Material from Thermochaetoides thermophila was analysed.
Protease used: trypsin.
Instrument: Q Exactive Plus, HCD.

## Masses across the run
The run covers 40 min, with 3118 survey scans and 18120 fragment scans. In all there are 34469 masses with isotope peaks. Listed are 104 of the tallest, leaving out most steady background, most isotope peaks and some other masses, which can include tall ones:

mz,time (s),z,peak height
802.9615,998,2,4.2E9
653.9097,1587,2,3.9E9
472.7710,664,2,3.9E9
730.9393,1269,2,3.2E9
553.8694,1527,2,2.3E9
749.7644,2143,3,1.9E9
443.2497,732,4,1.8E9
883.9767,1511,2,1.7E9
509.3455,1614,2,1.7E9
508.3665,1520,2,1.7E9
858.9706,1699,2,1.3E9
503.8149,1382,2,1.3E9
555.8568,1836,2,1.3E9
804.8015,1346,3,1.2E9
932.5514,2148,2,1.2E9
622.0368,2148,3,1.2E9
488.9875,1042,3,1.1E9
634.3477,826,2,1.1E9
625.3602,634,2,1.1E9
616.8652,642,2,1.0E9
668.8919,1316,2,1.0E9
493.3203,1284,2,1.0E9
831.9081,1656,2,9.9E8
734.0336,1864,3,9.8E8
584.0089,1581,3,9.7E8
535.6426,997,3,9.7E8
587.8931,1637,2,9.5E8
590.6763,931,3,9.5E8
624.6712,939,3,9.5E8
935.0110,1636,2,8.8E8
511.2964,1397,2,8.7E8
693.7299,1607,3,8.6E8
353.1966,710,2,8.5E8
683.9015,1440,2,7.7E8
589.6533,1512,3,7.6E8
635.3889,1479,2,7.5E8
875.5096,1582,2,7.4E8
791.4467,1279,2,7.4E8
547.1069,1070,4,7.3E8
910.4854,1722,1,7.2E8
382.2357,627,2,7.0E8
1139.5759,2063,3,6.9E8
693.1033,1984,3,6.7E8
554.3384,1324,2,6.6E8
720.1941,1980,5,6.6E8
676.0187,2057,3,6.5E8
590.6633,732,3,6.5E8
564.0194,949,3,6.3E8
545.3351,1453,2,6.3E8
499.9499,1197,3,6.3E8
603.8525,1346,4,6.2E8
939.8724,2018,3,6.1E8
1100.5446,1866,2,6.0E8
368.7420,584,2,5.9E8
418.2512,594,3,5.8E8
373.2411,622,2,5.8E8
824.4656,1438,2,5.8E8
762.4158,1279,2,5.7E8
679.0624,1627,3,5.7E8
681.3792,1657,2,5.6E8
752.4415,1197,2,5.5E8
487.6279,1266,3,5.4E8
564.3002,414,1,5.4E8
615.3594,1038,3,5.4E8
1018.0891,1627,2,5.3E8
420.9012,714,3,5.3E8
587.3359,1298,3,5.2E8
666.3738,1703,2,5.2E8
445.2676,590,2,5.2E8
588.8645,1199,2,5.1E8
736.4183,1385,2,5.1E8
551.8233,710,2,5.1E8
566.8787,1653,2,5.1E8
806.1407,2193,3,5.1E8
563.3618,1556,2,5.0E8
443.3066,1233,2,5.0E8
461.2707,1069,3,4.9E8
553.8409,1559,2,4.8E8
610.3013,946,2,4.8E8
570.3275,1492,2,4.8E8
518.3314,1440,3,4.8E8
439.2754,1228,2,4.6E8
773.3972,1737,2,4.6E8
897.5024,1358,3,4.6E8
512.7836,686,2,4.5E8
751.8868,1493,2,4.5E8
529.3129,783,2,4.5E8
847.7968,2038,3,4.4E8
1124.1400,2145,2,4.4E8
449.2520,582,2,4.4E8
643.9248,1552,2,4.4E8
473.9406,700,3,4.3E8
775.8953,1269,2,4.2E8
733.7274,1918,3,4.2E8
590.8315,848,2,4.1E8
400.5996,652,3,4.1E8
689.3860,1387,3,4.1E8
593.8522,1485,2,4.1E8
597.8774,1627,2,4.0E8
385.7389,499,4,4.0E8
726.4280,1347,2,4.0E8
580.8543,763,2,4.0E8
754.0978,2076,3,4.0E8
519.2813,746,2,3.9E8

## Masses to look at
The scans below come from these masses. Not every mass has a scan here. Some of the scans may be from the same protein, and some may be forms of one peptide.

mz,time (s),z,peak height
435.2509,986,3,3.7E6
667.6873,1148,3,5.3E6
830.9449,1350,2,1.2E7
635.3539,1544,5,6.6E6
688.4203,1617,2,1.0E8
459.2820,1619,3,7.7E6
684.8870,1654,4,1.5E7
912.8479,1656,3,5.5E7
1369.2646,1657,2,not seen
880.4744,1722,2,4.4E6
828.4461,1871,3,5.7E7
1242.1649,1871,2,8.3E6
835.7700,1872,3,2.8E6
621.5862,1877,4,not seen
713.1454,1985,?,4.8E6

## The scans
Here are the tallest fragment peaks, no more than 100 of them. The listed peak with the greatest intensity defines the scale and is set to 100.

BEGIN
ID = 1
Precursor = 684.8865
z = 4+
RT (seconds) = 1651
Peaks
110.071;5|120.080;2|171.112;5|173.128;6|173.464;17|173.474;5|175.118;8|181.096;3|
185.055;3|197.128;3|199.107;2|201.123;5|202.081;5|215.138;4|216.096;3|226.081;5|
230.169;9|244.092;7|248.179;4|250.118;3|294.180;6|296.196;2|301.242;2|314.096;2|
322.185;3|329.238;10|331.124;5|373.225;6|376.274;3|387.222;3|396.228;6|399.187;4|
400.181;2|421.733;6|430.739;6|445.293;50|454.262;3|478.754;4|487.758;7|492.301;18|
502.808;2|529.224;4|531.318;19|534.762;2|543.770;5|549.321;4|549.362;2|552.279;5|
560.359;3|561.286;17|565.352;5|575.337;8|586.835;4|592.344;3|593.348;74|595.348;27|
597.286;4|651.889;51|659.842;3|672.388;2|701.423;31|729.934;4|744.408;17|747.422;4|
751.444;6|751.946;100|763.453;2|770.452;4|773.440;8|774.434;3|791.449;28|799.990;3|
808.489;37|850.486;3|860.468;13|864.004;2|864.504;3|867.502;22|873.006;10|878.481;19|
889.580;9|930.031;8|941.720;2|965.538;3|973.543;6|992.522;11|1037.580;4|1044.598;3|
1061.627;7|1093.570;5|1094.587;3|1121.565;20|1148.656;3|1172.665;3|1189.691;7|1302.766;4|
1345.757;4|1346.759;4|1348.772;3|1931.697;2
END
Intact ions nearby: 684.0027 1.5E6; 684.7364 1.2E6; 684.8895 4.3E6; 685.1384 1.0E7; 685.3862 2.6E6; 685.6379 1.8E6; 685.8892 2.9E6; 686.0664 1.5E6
Ion assignments:
751.946 y11(2+)
593.348 b3
651.889 y9(2+)
445.293 y5(2+)
808.489 y12(2+)
701.423 y10(2+)
791.449 b5
595.348 y8(2+)
1121.565 b8
531.318 y7(2+)
878.481 b6
492.301 b2
860.468 b6-18
992.522 b7
329.238 b1
873.006 y13(2+)
230.169 whole tag
889.580 y5
575.337 b3-18
175.118 y1
773.440 b5-18
930.031 y14(2+)
1189.691 y8
1061.627 y7
244.092 int(NE)
973.543 y15(2+)
173.128 int(TV-28)
201.123 int(TV)
202.081 int(SN)
565.352 a3
331.124 int(SNE)
226.081 int(NE-18)
1093.570 a8
171.112 int(TP-28)
586.835 y8-17(2+)
215.138 int(IT)
1302.766 y9
529.224 int(PTSNE)
322.185 y2
1172.665 y8-17
216.096 int(NE-28)
864.504 y13-17(2+)
181.096 int(TP-18)
197.128 int(IT-18)
1094.587 b16-17(2+)
850.486 a6
1044.598 y7-17
120.080 immonium F
672.388 b4-18
301.242 a1
199.107 int(TP)
502.808 y6(2+)
763.453 a5
400.181 int(PTSN)
864.004 y13-18(2+)
Best hit: [+229.1629]-VYTPTSNEITVLQGDK[+229.1629]PIFR
ID confidence: firm, 99%
Other possibilities: nothing close
Protein: Glucose-6-phosphate 1-epimerase (CTHT_0058850, G0SCY8, Chaetomium thermophilum)

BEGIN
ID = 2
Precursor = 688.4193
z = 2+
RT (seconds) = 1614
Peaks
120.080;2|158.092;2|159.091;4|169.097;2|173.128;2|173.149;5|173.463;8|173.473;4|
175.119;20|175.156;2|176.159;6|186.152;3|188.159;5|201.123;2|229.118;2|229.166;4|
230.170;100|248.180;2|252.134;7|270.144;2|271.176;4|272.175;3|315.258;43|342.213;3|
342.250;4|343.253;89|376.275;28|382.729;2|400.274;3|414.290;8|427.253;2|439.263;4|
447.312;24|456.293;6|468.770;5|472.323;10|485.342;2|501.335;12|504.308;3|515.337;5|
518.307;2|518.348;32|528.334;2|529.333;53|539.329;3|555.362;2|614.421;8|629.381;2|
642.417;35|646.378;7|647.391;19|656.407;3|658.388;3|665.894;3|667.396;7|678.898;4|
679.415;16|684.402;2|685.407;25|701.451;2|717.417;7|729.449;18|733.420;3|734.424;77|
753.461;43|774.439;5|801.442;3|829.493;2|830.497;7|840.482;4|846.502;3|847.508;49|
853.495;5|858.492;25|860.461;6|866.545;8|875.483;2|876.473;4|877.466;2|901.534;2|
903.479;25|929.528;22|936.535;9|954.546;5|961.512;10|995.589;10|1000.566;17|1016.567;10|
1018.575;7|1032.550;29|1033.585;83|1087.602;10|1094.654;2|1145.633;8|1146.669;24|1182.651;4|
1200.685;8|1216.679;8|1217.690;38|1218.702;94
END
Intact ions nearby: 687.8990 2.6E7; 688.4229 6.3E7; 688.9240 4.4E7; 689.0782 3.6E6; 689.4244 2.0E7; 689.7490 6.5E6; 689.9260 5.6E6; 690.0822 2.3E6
Ion assignments:
230.170 whole tag
343.253 b1
1033.585 y7
734.424 y5
529.333 b2
847.508 y6
315.258 a1
642.417 b3
518.348 y3
376.275 y1
858.492 b5
447.312 y2
929.528 b6
647.391 y4
729.449 b4
1000.566 b7
679.415 prec-18(2+)
501.335 a2
1016.567 y7-17
614.421 a3
830.497 a5
840.482 b5-18
159.091 immonium W
901.534 a6
201.123 int(LS)
629.381 y4-18
829.493 y6-18
173.128 int(LS-28)
701.451 a4
Best hit: [+229.1629]-LWLSEAAK[+229.1629]
ID confidence: firm, 99%
Other possibilities: nothing close
Protein: Glucose-6-phosphate 1-epimerase (CTHT_0058850, G0SCY8, Chaetomium thermophilum)
Probably mixed in: [+229.1629]-IATMAGEIALR [z=2] - y1 175.119, b2 414.290, y4 472.323, b3 515.337, b4 646.378, y6 658.388, b5 717.417, b6 774.439, y8 860.461, b7 903.479, y9 961.512, y10 1032.550, b9 1087.602, b10 1200.685

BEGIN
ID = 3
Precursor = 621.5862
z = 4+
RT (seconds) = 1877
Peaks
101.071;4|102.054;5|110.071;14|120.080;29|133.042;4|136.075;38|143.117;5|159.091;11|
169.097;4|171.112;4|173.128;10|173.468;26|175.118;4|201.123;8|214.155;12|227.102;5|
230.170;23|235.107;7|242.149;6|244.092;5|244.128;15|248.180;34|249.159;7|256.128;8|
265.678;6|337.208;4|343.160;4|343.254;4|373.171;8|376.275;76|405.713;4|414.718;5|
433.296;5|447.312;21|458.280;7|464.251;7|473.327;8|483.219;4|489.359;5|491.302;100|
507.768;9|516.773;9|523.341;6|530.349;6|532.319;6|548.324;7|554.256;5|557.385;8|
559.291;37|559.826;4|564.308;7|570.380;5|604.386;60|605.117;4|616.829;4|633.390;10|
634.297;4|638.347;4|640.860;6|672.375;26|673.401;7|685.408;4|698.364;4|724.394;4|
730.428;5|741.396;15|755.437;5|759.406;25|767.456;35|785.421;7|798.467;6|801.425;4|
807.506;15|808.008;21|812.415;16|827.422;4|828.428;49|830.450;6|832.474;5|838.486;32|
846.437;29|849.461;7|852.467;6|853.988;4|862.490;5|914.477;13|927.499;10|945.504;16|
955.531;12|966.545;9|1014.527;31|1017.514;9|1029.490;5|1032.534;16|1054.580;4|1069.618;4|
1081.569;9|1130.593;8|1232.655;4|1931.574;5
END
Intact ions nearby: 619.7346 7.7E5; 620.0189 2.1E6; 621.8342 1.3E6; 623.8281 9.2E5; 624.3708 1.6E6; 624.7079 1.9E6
Ion assignments:
491.302 y2
376.275 y1
604.386 y3
828.428 b6-18
136.075 immonium Y
559.291 b3
838.486 y5
1014.527 b8-18
846.437 b6
672.375 b4
759.406 b5
230.170 whole tag
945.504 b7
1032.534 b8
741.396 b5-18
173.128 int(IS-28)
927.499 b7-18
1081.569 y8
966.545 y7
373.171 int(SGLD)
201.123 int(IS)
235.107 int(AY)
244.092 int(DGA)
143.117 int(GL-28)
1232.655 b10
343.160 int(GLDG)
171.112 int(GL)
Best hit: [+229.1629]-VDDISSVSISGLDGAAYIDK[+229.1629]
ID confidence: firm, 99%
Other possibilities: nothing close
Protein: Glucose-6-phosphate 1-epimerase (CTHT_0058850, G0SCY8, Chaetomium thermophilum)

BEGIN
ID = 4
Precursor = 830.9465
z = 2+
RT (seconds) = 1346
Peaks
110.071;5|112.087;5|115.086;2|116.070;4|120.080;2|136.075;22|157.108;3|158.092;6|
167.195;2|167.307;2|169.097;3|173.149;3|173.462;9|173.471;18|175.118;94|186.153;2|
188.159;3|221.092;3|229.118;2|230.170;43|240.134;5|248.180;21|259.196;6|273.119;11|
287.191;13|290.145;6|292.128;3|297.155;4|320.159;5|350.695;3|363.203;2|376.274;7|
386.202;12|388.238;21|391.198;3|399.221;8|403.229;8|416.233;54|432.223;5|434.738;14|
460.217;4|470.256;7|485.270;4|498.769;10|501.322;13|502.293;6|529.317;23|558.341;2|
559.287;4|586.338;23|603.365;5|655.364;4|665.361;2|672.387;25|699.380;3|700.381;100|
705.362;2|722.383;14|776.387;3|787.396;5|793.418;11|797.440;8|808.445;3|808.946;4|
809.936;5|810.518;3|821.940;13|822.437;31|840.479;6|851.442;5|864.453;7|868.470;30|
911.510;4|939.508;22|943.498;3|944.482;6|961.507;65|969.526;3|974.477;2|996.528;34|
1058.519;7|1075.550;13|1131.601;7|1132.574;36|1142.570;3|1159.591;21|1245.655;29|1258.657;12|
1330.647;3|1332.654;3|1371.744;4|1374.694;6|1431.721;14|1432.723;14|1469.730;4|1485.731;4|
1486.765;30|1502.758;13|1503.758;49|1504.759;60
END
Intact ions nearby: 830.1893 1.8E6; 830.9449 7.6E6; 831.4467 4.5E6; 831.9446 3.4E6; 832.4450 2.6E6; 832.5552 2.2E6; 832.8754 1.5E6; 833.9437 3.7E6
Ion assignments:
700.381 b5
175.118 y1
961.507 y9
416.233 b2
230.170 whole tag
1132.574 y11
996.528 b9
822.437 prec-17(2+)
868.470 b7
1486.765 b13
1245.655 y12
672.387 a5
529.317 b3
586.338 b4
136.075 immonium Y
939.508 b8
1159.591 b10
388.238 a2
722.383 y6
821.940 prec-18(2+)
287.191 b1
501.322 a3
1075.550 y10
1258.657 b11
386.202 y3-17
273.119 y2-17
793.418 y7
797.440 b6
403.229 y3
1058.519 y10-17
1131.601 a10
864.453 y8
840.479 a7
1374.694 y13
944.482 y9-17
502.293 y4
158.092 y1-17
290.145 y2
259.196 a1
851.442 b7-17
112.087 immonium R-17
240.134 int(PAA)
320.159 int(GYV)
297.155 int(PAAG)
485.270 y4-17
911.510 a8
1371.744 b12
559.287 int(PAAGYV)
460.217 int(PAAGY)
292.128 int(AGY)
169.097 int(PA)
943.498 y9-18
1142.570 b10-17
157.108 y1-18
391.198 int(AGYV)
776.387 y7-17
221.092 int(GY)
229.118 int(LD)
665.361 y5
558.341 a4
Best hit: [+229.1629]-GELGNPAAGYVLDR
ID confidence: firm, 99%
Other possibilities: nothing close
Protein: Lariat debranching enzyme C-terminal domain-containing protein (CTHT_0006420, G0RYE6, Chaetomium thermophilum)

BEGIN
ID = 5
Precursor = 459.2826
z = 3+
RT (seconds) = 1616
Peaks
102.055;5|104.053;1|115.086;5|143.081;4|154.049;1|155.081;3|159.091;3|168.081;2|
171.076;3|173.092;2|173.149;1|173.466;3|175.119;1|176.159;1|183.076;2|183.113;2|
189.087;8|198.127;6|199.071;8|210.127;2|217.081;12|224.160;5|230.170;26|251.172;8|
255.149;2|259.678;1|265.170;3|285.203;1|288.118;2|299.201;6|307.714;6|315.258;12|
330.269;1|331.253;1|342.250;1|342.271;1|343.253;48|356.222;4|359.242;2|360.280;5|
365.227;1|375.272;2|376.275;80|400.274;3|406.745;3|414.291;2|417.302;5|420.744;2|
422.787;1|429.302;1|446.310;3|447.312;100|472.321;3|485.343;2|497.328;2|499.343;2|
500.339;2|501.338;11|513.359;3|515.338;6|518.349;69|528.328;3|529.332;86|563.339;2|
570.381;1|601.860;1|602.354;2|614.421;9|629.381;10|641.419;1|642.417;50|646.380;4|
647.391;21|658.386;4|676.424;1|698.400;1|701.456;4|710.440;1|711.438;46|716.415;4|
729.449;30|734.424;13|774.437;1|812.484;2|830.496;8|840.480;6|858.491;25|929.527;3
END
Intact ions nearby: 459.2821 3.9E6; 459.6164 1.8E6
Same neutral mass as scan 2, in a different charge state and at about the same time. Shared peaks include that scan's b4, b5, b6, y1, y2, y3, y4 and y5.
Ion assignments:
447.312 y2
529.332 b2
376.275 y1
518.349 y3
642.417 b3
343.253 b1
711.438 b4-18
729.449 b4
230.170 whole tag
858.491 b5
647.391 y4
734.424 y5
315.258 a1
217.081 int(SE)
501.338 a2
629.381 y4-18
614.421 a3
830.496 a5
199.071 int(SE-18)
189.087 int(SE-28)
840.480 b5-18
102.055 immonium E
115.086 int(AA-28)
224.160 y2(2+)
716.415 y5-18
701.456 a4
143.081 int(AA)
929.527 b6
159.091 immonium W
500.339 y3-18
288.118 int(SEA)
429.302 y2-18
259.678 y3(2+)
Best hit: [+229.1629]-LWLSEAAK[+229.1629]
ID confidence: firm, 99%
Other possibilities: nothing close
Protein: Glucose-6-phosphate 1-epimerase (CTHT_0058850, G0SCY8, Chaetomium thermophilum)

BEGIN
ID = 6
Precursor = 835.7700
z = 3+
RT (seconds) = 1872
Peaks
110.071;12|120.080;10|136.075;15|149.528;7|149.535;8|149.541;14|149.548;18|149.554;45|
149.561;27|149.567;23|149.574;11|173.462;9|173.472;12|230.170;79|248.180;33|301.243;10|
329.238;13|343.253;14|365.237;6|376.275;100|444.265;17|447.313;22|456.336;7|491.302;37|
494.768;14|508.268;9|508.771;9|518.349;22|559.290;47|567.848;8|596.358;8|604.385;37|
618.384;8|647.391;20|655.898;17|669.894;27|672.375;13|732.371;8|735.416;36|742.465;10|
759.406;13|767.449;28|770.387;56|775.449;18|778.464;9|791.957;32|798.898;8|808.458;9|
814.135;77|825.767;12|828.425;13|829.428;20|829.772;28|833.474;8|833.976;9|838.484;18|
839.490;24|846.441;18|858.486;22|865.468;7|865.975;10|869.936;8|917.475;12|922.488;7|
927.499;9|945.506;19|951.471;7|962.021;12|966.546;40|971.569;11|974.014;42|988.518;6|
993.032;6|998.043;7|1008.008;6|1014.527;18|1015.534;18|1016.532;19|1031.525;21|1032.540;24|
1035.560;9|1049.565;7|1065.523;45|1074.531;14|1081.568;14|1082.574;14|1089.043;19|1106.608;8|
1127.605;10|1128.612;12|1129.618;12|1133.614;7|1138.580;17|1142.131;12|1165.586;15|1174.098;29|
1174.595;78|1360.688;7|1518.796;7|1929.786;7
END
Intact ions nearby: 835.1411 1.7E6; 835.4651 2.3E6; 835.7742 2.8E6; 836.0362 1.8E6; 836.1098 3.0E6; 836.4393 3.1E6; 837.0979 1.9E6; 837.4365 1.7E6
Relative to scan 3, this peptide measures about 21.97 Da heavier. The peaks in common include scan 3's b6, b7, b8, y1, y2, y3, y5 and y7.
Ion assignments:
376.275 y1
230.170 whole tag
559.290 b3
974.014 y17(2+)
966.546 y7
491.302 y2
604.385 y3
829.772 prec-18(3+)
767.449 y4
1032.540 b8
1031.525 y18(2+)
945.506 b7
1016.532 b8-18 13C2
1089.043 y19(2+)
838.484 y5
1015.534 b8-18 13C
1014.527 b8-18
846.441 b6
444.265 b2
136.075 immonium Y
828.425 b6-18
759.406 b5
672.375 b4
329.238 b1
1129.618 b9-18 13C2
917.475 y16(2+)
1128.612 b9-18 13C
301.243 a1
1127.605 b9-18
927.499 b7-18
1360.688 y11
Best hit: [+229.1629]-VDDISSVSISGLDGAAYIDK[+229.1629] + a sodium ion in place of a proton (+21.982 Da) (site open)
ID confidence: good, 90%
Other possibilities: nothing close
Protein: Glucose-6-phosphate 1-epimerase (CTHT_0058850, G0SCY8, Chaetomium thermophilum)

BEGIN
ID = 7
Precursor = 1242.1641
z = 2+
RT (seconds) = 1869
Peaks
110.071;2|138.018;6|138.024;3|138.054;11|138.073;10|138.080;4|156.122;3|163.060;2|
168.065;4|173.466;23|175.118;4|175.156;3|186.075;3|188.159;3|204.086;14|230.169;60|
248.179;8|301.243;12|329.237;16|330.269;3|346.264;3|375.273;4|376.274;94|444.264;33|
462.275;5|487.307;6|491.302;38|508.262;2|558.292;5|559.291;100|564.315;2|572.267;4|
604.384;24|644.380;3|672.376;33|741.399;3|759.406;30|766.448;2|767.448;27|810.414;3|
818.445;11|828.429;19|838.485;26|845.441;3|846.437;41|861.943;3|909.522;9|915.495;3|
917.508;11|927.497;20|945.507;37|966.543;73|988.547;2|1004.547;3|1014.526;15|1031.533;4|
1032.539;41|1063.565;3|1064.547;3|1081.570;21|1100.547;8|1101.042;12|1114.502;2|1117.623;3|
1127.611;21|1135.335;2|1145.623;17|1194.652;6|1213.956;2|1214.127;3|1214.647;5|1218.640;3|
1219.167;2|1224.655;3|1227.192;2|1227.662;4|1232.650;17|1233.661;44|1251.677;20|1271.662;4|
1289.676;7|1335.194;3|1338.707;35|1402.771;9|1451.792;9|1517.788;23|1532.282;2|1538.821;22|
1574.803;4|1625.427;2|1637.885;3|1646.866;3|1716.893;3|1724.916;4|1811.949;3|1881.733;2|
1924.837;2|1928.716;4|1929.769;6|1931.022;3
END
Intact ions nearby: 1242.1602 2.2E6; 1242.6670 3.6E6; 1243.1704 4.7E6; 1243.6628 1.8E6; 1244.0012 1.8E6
The same neutral mass as scan 3, at another charge and at about the same time. The peaks in common include scan 3's b8, b10, y1, y2, y3, y5, y7 and y8.
Ion assignments:
559.291 b3
376.274 y1
966.543 y7
230.169 whole tag
1233.661 prec-17(2+)
1032.539 b8
846.437 b6
491.302 y2
945.507 b7
1338.707 y11
672.376 b4
444.264 b2
759.406 b5
767.448 y4
838.485 y5
604.384 y3
1517.788 b13
1538.821 y13
1081.570 y8
1127.611 b9-18
1251.677 y10
927.497 b7-18
828.429 b6-18
1145.623 b9
1232.650 b10
329.237 b1
1014.526 b8-18
301.243 a1
917.508 a7
818.445 a6
1402.771 b12
1451.792 y12
909.522 y6
1289.676 b11
1194.652 y9
1214.647 b10-18
1724.916 y15
1271.662 b11-18
1574.803 b14
1716.893 b16
1637.885 y14
741.399 b5-18
1064.547 y8-17
1811.949 y16
1004.547 a8
1117.623 a9
1063.565 y8-18
644.380 a4
Best hit: [+229.1629]-VDDISSVSISGLDGAAYIDK[+229.1629]
ID confidence: firm, 99%
Other possibilities: nothing close
Protein: Glucose-6-phosphate 1-epimerase (CTHT_0058850, G0SCY8, Chaetomium thermophilum)

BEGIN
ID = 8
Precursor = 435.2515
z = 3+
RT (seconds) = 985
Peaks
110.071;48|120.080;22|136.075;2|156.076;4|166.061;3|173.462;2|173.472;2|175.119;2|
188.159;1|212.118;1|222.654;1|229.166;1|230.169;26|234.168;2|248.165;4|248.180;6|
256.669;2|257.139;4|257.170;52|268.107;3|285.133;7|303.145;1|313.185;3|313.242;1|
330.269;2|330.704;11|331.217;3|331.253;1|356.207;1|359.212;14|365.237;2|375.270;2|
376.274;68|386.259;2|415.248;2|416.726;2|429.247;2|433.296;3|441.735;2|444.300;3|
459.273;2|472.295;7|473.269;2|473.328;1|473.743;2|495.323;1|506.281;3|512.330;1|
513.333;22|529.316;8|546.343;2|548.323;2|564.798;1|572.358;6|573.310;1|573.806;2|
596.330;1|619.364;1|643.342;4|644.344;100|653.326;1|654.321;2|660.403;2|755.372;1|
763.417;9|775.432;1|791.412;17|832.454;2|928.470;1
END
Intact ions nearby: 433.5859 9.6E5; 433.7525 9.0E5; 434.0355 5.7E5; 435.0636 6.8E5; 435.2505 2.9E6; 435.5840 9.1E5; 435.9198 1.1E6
Ion assignments:
644.344 b4
376.274 y1
257.170 y2(2+)
110.071 immonium H
230.169 whole tag
513.333 y2
120.080 immonium F
791.412 b5
359.212 b1
330.704 y3(2+)
763.417 a5
529.316 b3
472.295 b2
285.133 int(FH)
257.139 int(FH-28)
444.300 a2
331.217 a1
832.454 y5
660.403 y3
416.726 y5(2+)
429.247 prec-18(3+)
473.269 y6(2+)
928.470 b6
495.323 y2-18
775.432 y4
Best hit: [+229.1629]-EIGDFHK[+229.1629]
ID confidence: firm, 99%
Other possibilities: nothing close
Protein: Lariat debranching enzyme C-terminal domain-containing protein (CTHT_0006420, G0RYE6, Chaetomium thermophilum)

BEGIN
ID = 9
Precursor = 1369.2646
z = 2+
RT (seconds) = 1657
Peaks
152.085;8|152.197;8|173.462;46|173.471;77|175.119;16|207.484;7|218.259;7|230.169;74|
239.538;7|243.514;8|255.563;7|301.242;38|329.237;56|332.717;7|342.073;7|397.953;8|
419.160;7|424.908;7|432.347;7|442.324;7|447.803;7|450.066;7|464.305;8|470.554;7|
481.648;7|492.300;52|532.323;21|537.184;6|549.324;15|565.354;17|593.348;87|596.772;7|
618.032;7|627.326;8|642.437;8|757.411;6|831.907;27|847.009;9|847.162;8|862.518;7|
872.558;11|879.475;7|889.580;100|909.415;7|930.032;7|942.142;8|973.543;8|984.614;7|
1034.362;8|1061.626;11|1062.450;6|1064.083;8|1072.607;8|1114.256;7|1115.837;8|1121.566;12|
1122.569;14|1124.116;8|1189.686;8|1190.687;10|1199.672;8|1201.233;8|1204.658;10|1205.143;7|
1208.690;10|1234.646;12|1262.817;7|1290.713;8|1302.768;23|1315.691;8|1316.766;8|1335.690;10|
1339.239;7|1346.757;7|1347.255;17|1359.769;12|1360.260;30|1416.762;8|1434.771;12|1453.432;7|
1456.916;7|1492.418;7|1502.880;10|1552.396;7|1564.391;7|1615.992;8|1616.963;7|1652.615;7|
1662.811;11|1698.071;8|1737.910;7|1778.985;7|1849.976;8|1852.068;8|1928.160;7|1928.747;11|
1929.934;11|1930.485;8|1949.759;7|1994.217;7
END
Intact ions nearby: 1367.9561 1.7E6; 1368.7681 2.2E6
Ion assignments:
889.580 y5
593.348 b3
230.169 whole tag
329.237 b1
492.300 b2
301.242 a1
1360.260 prec-17(2+)
1302.768 y9
532.323 y4
565.354 a3
175.119 y1
1122.569 b8 13C
1121.566 b8
1359.769 prec-18(2+)
1234.646 b9
1434.771 b11
1061.626 y7
872.558 y5-17
1190.687 y8 13C
1502.880 y11
1204.658 y19(2+)
1335.690 b10
1064.083 y17-17(2+)
1072.607 y17(2+)
973.543 y15(2+)
1416.762 b11-18
464.305 a2
1199.672 b18-17(2+)
1189.686 y8
930.032 y14(2+)
Best hit: [+229.1629]-VYTPTSNEITVLQGDK[+229.1629]PIFR at M+1
ID confidence: firm, 99%
Other possibilities: nothing close
Protein: Glucose-6-phosphate 1-epimerase (CTHT_0058850, G0SCY8, Chaetomium thermophilum)

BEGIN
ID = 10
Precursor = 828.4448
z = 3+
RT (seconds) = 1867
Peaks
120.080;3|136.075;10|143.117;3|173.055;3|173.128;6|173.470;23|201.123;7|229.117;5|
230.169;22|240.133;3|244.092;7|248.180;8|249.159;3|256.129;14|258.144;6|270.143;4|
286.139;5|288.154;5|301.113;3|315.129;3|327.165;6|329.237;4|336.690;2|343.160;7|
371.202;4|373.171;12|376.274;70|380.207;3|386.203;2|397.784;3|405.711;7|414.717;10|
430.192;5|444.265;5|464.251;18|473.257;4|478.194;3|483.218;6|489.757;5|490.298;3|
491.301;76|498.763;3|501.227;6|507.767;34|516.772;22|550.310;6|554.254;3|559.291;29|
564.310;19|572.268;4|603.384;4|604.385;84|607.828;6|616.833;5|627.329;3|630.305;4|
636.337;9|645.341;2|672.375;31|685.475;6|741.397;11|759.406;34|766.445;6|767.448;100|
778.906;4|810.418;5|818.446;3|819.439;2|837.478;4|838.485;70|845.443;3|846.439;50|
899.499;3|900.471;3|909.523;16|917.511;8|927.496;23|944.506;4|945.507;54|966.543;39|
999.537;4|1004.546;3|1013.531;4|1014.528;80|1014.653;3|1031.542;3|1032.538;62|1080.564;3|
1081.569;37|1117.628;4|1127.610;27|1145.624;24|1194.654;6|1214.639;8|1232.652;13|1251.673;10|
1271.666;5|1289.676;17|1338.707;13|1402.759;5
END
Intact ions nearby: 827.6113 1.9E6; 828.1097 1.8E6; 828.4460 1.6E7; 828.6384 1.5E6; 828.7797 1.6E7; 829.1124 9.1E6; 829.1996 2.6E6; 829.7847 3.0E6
The same neutral mass as scan 7, in a different charge state and at about the same time. Shared peaks include that scan's y4, y5, y6, y7, y8, y9, y10 and y11.
Ion assignments:
767.448 y4
604.385 y3
1014.528 b8-18
491.301 y2
838.485 y5
376.274 y1
1032.538 b8
945.507 b7
846.439 b6
966.543 y7
1081.569 y8
759.406 b5
672.375 b4
559.291 b3
1127.610 b9-18
1145.624 b9
927.496 b7-18
230.169 whole tag
1289.676 b11
909.523 y6
1338.707 y11
1232.652 b10
373.171 int(SGLD)
741.397 b5-18
136.075 immonium Y
1251.673 y10
917.511 a7
1214.639 b10-18
201.123 int(IS)
343.160 int(GLDG)
244.092 int(DGA)
1194.654 y9
173.128 int(IS-28)
258.144 int(ISG)
1271.666 b11-18
444.265 b2
1402.759 b12
286.139 int(GLD)
288.154 int(ISS)
229.117 int(DI)
329.237 b1
1117.628 a9
270.143 int(ISS-18)
315.129 int(DGAA)
818.446 a6
1004.546 a8
240.133 int(ISG-18)
173.055 int(DG)
Best hit: [+229.1629]-VDDISSVSISGLDGAAYIDK[+229.1629]
ID confidence: firm, 99%
Other possibilities: nothing close
Protein: Glucose-6-phosphate 1-epimerase (CTHT_0058850, G0SCY8, Chaetomium thermophilum)

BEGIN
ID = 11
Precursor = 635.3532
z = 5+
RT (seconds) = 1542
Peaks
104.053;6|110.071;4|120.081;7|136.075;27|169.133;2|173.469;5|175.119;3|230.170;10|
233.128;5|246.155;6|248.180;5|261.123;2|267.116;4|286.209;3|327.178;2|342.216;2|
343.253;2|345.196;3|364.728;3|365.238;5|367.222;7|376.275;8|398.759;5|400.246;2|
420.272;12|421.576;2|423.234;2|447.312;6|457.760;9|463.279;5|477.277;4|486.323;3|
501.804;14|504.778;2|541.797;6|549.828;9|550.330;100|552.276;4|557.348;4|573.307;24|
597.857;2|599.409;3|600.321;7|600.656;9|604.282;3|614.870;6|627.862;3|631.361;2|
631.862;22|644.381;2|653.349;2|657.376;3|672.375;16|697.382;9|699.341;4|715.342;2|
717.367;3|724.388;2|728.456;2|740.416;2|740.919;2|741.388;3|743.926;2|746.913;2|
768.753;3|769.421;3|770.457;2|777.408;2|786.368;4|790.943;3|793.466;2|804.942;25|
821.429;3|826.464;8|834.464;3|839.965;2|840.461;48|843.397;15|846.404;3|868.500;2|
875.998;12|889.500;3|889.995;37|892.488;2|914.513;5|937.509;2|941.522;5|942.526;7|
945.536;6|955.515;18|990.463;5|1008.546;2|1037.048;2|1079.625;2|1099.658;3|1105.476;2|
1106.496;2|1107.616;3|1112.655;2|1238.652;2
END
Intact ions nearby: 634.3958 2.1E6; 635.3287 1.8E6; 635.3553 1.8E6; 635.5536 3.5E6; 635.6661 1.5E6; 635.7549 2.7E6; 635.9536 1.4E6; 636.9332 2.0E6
Ion assignments: nothing assigned
Best hit: unknown

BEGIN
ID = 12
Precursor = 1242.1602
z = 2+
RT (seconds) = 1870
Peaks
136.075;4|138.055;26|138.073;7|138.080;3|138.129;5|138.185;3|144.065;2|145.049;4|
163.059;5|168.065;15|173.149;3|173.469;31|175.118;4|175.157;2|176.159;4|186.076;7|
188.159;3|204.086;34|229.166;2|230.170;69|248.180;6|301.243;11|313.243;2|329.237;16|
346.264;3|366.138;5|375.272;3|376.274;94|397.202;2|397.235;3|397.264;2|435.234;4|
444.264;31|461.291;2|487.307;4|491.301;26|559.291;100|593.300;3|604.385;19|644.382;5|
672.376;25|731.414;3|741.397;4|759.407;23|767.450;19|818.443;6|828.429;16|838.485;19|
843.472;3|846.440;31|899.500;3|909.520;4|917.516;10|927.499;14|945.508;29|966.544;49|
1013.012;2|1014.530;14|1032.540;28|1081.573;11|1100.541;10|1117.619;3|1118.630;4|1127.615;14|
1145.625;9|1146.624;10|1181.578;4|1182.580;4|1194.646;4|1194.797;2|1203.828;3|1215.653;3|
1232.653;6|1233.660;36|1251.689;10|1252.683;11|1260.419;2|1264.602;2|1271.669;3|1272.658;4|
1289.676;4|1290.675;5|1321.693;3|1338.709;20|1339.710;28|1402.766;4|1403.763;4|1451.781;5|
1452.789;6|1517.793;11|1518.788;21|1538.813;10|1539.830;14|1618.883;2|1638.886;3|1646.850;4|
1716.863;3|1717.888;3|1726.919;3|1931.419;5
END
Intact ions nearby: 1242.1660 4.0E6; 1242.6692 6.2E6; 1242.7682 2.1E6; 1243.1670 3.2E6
Same neutral mass as scan 10, at another charge and at about the same time. Shared peaks include that scan's y4, y5, y6, y7, y8, y9, y10 and y11.
Ion assignments:
559.291 b3
376.274 y1
230.170 whole tag
966.544 y7
1233.660 prec-17(2+)
444.264 b2
846.440 b6
945.508 b7
1339.710 y11 13C
1032.540 b8
491.301 y2
672.376 b4
759.407 b5
1338.709 y11
604.385 y3
838.485 y5
767.450 y4
828.429 b6-18
329.237 b1
927.499 b7-18
1127.615 b9-18
1539.830 y13 13C
1014.530 b8-18
301.243 a1
1081.573 y8
1252.683 y10 13C
1517.793 b13
1146.624 b9 13C
1251.689 y10
1538.813 y13
917.516 a7
1145.625 b9
1232.653 b10
818.443 a6
1452.789 y12 13C
1451.781 y12
644.382 a4
1290.675 b11 13C
1403.763 b12 13C
1289.676 b11
136.075 immonium Y
1402.766 b12
741.397 b5-18
909.520 y6
1194.646 y9
1321.693 y11-17
1716.863 b16
731.414 a5
1271.669 b11-18
Best hit: [+229.1629]-VDDISSVSISGLDGAAYIDK[+229.1629]
ID confidence: firm, 99%
Other possibilities: nothing close
Protein: Glucose-6-phosphate 1-epimerase (CTHT_0058850, G0SCY8, Chaetomium thermophilum)

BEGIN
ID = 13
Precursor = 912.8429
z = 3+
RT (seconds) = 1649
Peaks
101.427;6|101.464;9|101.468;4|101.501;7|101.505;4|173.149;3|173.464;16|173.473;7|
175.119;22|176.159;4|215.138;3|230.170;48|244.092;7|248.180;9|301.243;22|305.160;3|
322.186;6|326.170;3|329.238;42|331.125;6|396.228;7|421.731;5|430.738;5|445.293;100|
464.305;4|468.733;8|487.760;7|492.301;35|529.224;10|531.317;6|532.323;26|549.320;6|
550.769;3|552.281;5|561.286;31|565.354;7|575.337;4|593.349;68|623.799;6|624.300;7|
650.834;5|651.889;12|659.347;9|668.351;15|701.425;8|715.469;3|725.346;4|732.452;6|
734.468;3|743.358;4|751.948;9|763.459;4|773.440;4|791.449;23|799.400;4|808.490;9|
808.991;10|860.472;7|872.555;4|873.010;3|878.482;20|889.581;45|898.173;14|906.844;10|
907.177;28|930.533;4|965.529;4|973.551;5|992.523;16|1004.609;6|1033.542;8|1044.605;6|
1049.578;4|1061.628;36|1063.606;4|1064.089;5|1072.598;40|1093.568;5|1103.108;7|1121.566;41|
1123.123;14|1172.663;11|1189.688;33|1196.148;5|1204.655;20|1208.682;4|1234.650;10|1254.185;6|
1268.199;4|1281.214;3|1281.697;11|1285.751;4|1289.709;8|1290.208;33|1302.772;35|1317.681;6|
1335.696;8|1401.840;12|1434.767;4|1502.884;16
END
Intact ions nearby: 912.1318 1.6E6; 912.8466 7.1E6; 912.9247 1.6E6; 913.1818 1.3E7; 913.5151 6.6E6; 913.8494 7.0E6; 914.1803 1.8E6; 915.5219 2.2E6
Same neutral mass as scan 1, in a different charge state and at about the same time. Recurring here: that scan's y8, y9, y9(2+), y10(2+), y11(2+), y12(2+), y13(2+) and y15(2+).
Ion assignments:
445.293 y5(2+)
593.349 b3
230.170 whole tag
889.581 y5
329.238 b1
1121.566 b8
1072.598 y17(2+)
1061.628 y7
492.301 b2
1302.772 y9
1189.688 y8
907.177 prec-17(3+)
532.323 y4
791.449 b5
175.119 y1
301.243 a1
878.482 b6
1204.655 y19(2+)
992.523 b7
1502.884 y11
1123.123 y18(2+)
651.889 y9(2+)
1401.840 y10
1172.663 y8-17
529.224 int(PTSNE)
808.991 y12(2+) 13C
906.844 prec-18(3+)
1234.650 b9
751.948 y11(2+)
808.490 y12(2+)
701.425 y10(2+)
1335.696 b10
565.354 a3
1103.108 b16(2+)
244.092 int(NE)
860.472 b6-18
331.125 int(SNE)
1004.609 y6
531.317 y7(2+)
1044.605 y7-17
322.186 y2
1317.681 b10-18
1196.148 y19-17(2+)
1093.568 a8
1064.089 y17-17(2+)
973.551 y15(2+)
1434.767 b11
464.305 a2
1285.751 y9-17
575.337 b3-18
872.555 y5-17
763.459 a5
773.440 b5-18
215.138 int(IT)
873.010 y13(2+)
715.469 int(K[+229.1629]PIF)
305.160 y2-17
Best hit: [+229.1629]-VYTPTSNEITVLQGDK[+229.1629]PIFR
ID confidence: good, 90%
Other possibilities: nothing close
Protein: Glucose-6-phosphate 1-epimerase (CTHT_0058850, G0SCY8, Chaetomium thermophilum)

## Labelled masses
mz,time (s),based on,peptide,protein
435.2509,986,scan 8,[+229.1629]-EIGDFHK[+229.1629],Lariat debranching enzyme C-terminal domain-containing protein (G0RYE6)
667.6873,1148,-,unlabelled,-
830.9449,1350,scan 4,[+229.1629]-GELGNPAAGYVLDR,Lariat debranching enzyme C-terminal domain-containing protein (G0RYE6)
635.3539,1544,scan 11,unlabelled,-
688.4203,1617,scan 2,[+229.1629]-LWLSEAAK[+229.1629],Glucose-6-phosphate 1-epimerase (G0SCY8)
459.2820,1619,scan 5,[+229.1629]-LWLSEAAK[+229.1629],Glucose-6-phosphate 1-epimerase (G0SCY8)
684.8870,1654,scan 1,[+229.1629]-VYTPTSNEITVLQGDK[+229.1629]PIFR,Glucose-6-phosphate 1-epimerase (G0SCY8)
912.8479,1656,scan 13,[+229.1629]-VYTPTSNEITVLQGDK[+229.1629]PIFR,Glucose-6-phosphate 1-epimerase (G0SCY8)
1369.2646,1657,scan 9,[+229.1629]-VYTPTSNEITVLQGDK[+229.1629]PIFR at M+1,Glucose-6-phosphate 1-epimerase (G0SCY8)
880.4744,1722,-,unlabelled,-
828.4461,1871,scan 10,[+229.1629]-VDDISSVSISGLDGAAYIDK[+229.1629],Glucose-6-phosphate 1-epimerase (G0SCY8)
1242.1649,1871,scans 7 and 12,[+229.1629]-VDDISSVSISGLDGAAYIDK[+229.1629],Glucose-6-phosphate 1-epimerase (G0SCY8)
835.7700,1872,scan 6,[+229.1629]-VDDISSVSISGLDGAAYIDK[+229.1629] + a sodium ion in place of a proton (+21.982 Da) (site open),Glucose-6-phosphate 1-epimerase (G0SCY8)
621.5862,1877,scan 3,[+229.1629]-VDDISSVSISGLDGAAYIDK[+229.1629],Glucose-6-phosphate 1-epimerase (G0SCY8)
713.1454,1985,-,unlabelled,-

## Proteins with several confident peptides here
- Scans 1, 2, 3, 5, 6, 7, 9, 10, 12 and 13: 3 peptides of Glucose-6-phosphate 1-epimerase (CTHT_0058850, G0SCY8, Chaetomium thermophilum). These scans cover residues 64-71, 194-213 and 237-256 of its 335 residues.
- Scans 4 and 8: 2 peptides of Lariat debranching enzyme C-terminal domain-containing protein (CTHT_0006420, G0RYE6, Chaetomium thermophilum). These scans cover residues 73-79 and 216-229 of its 523 residues.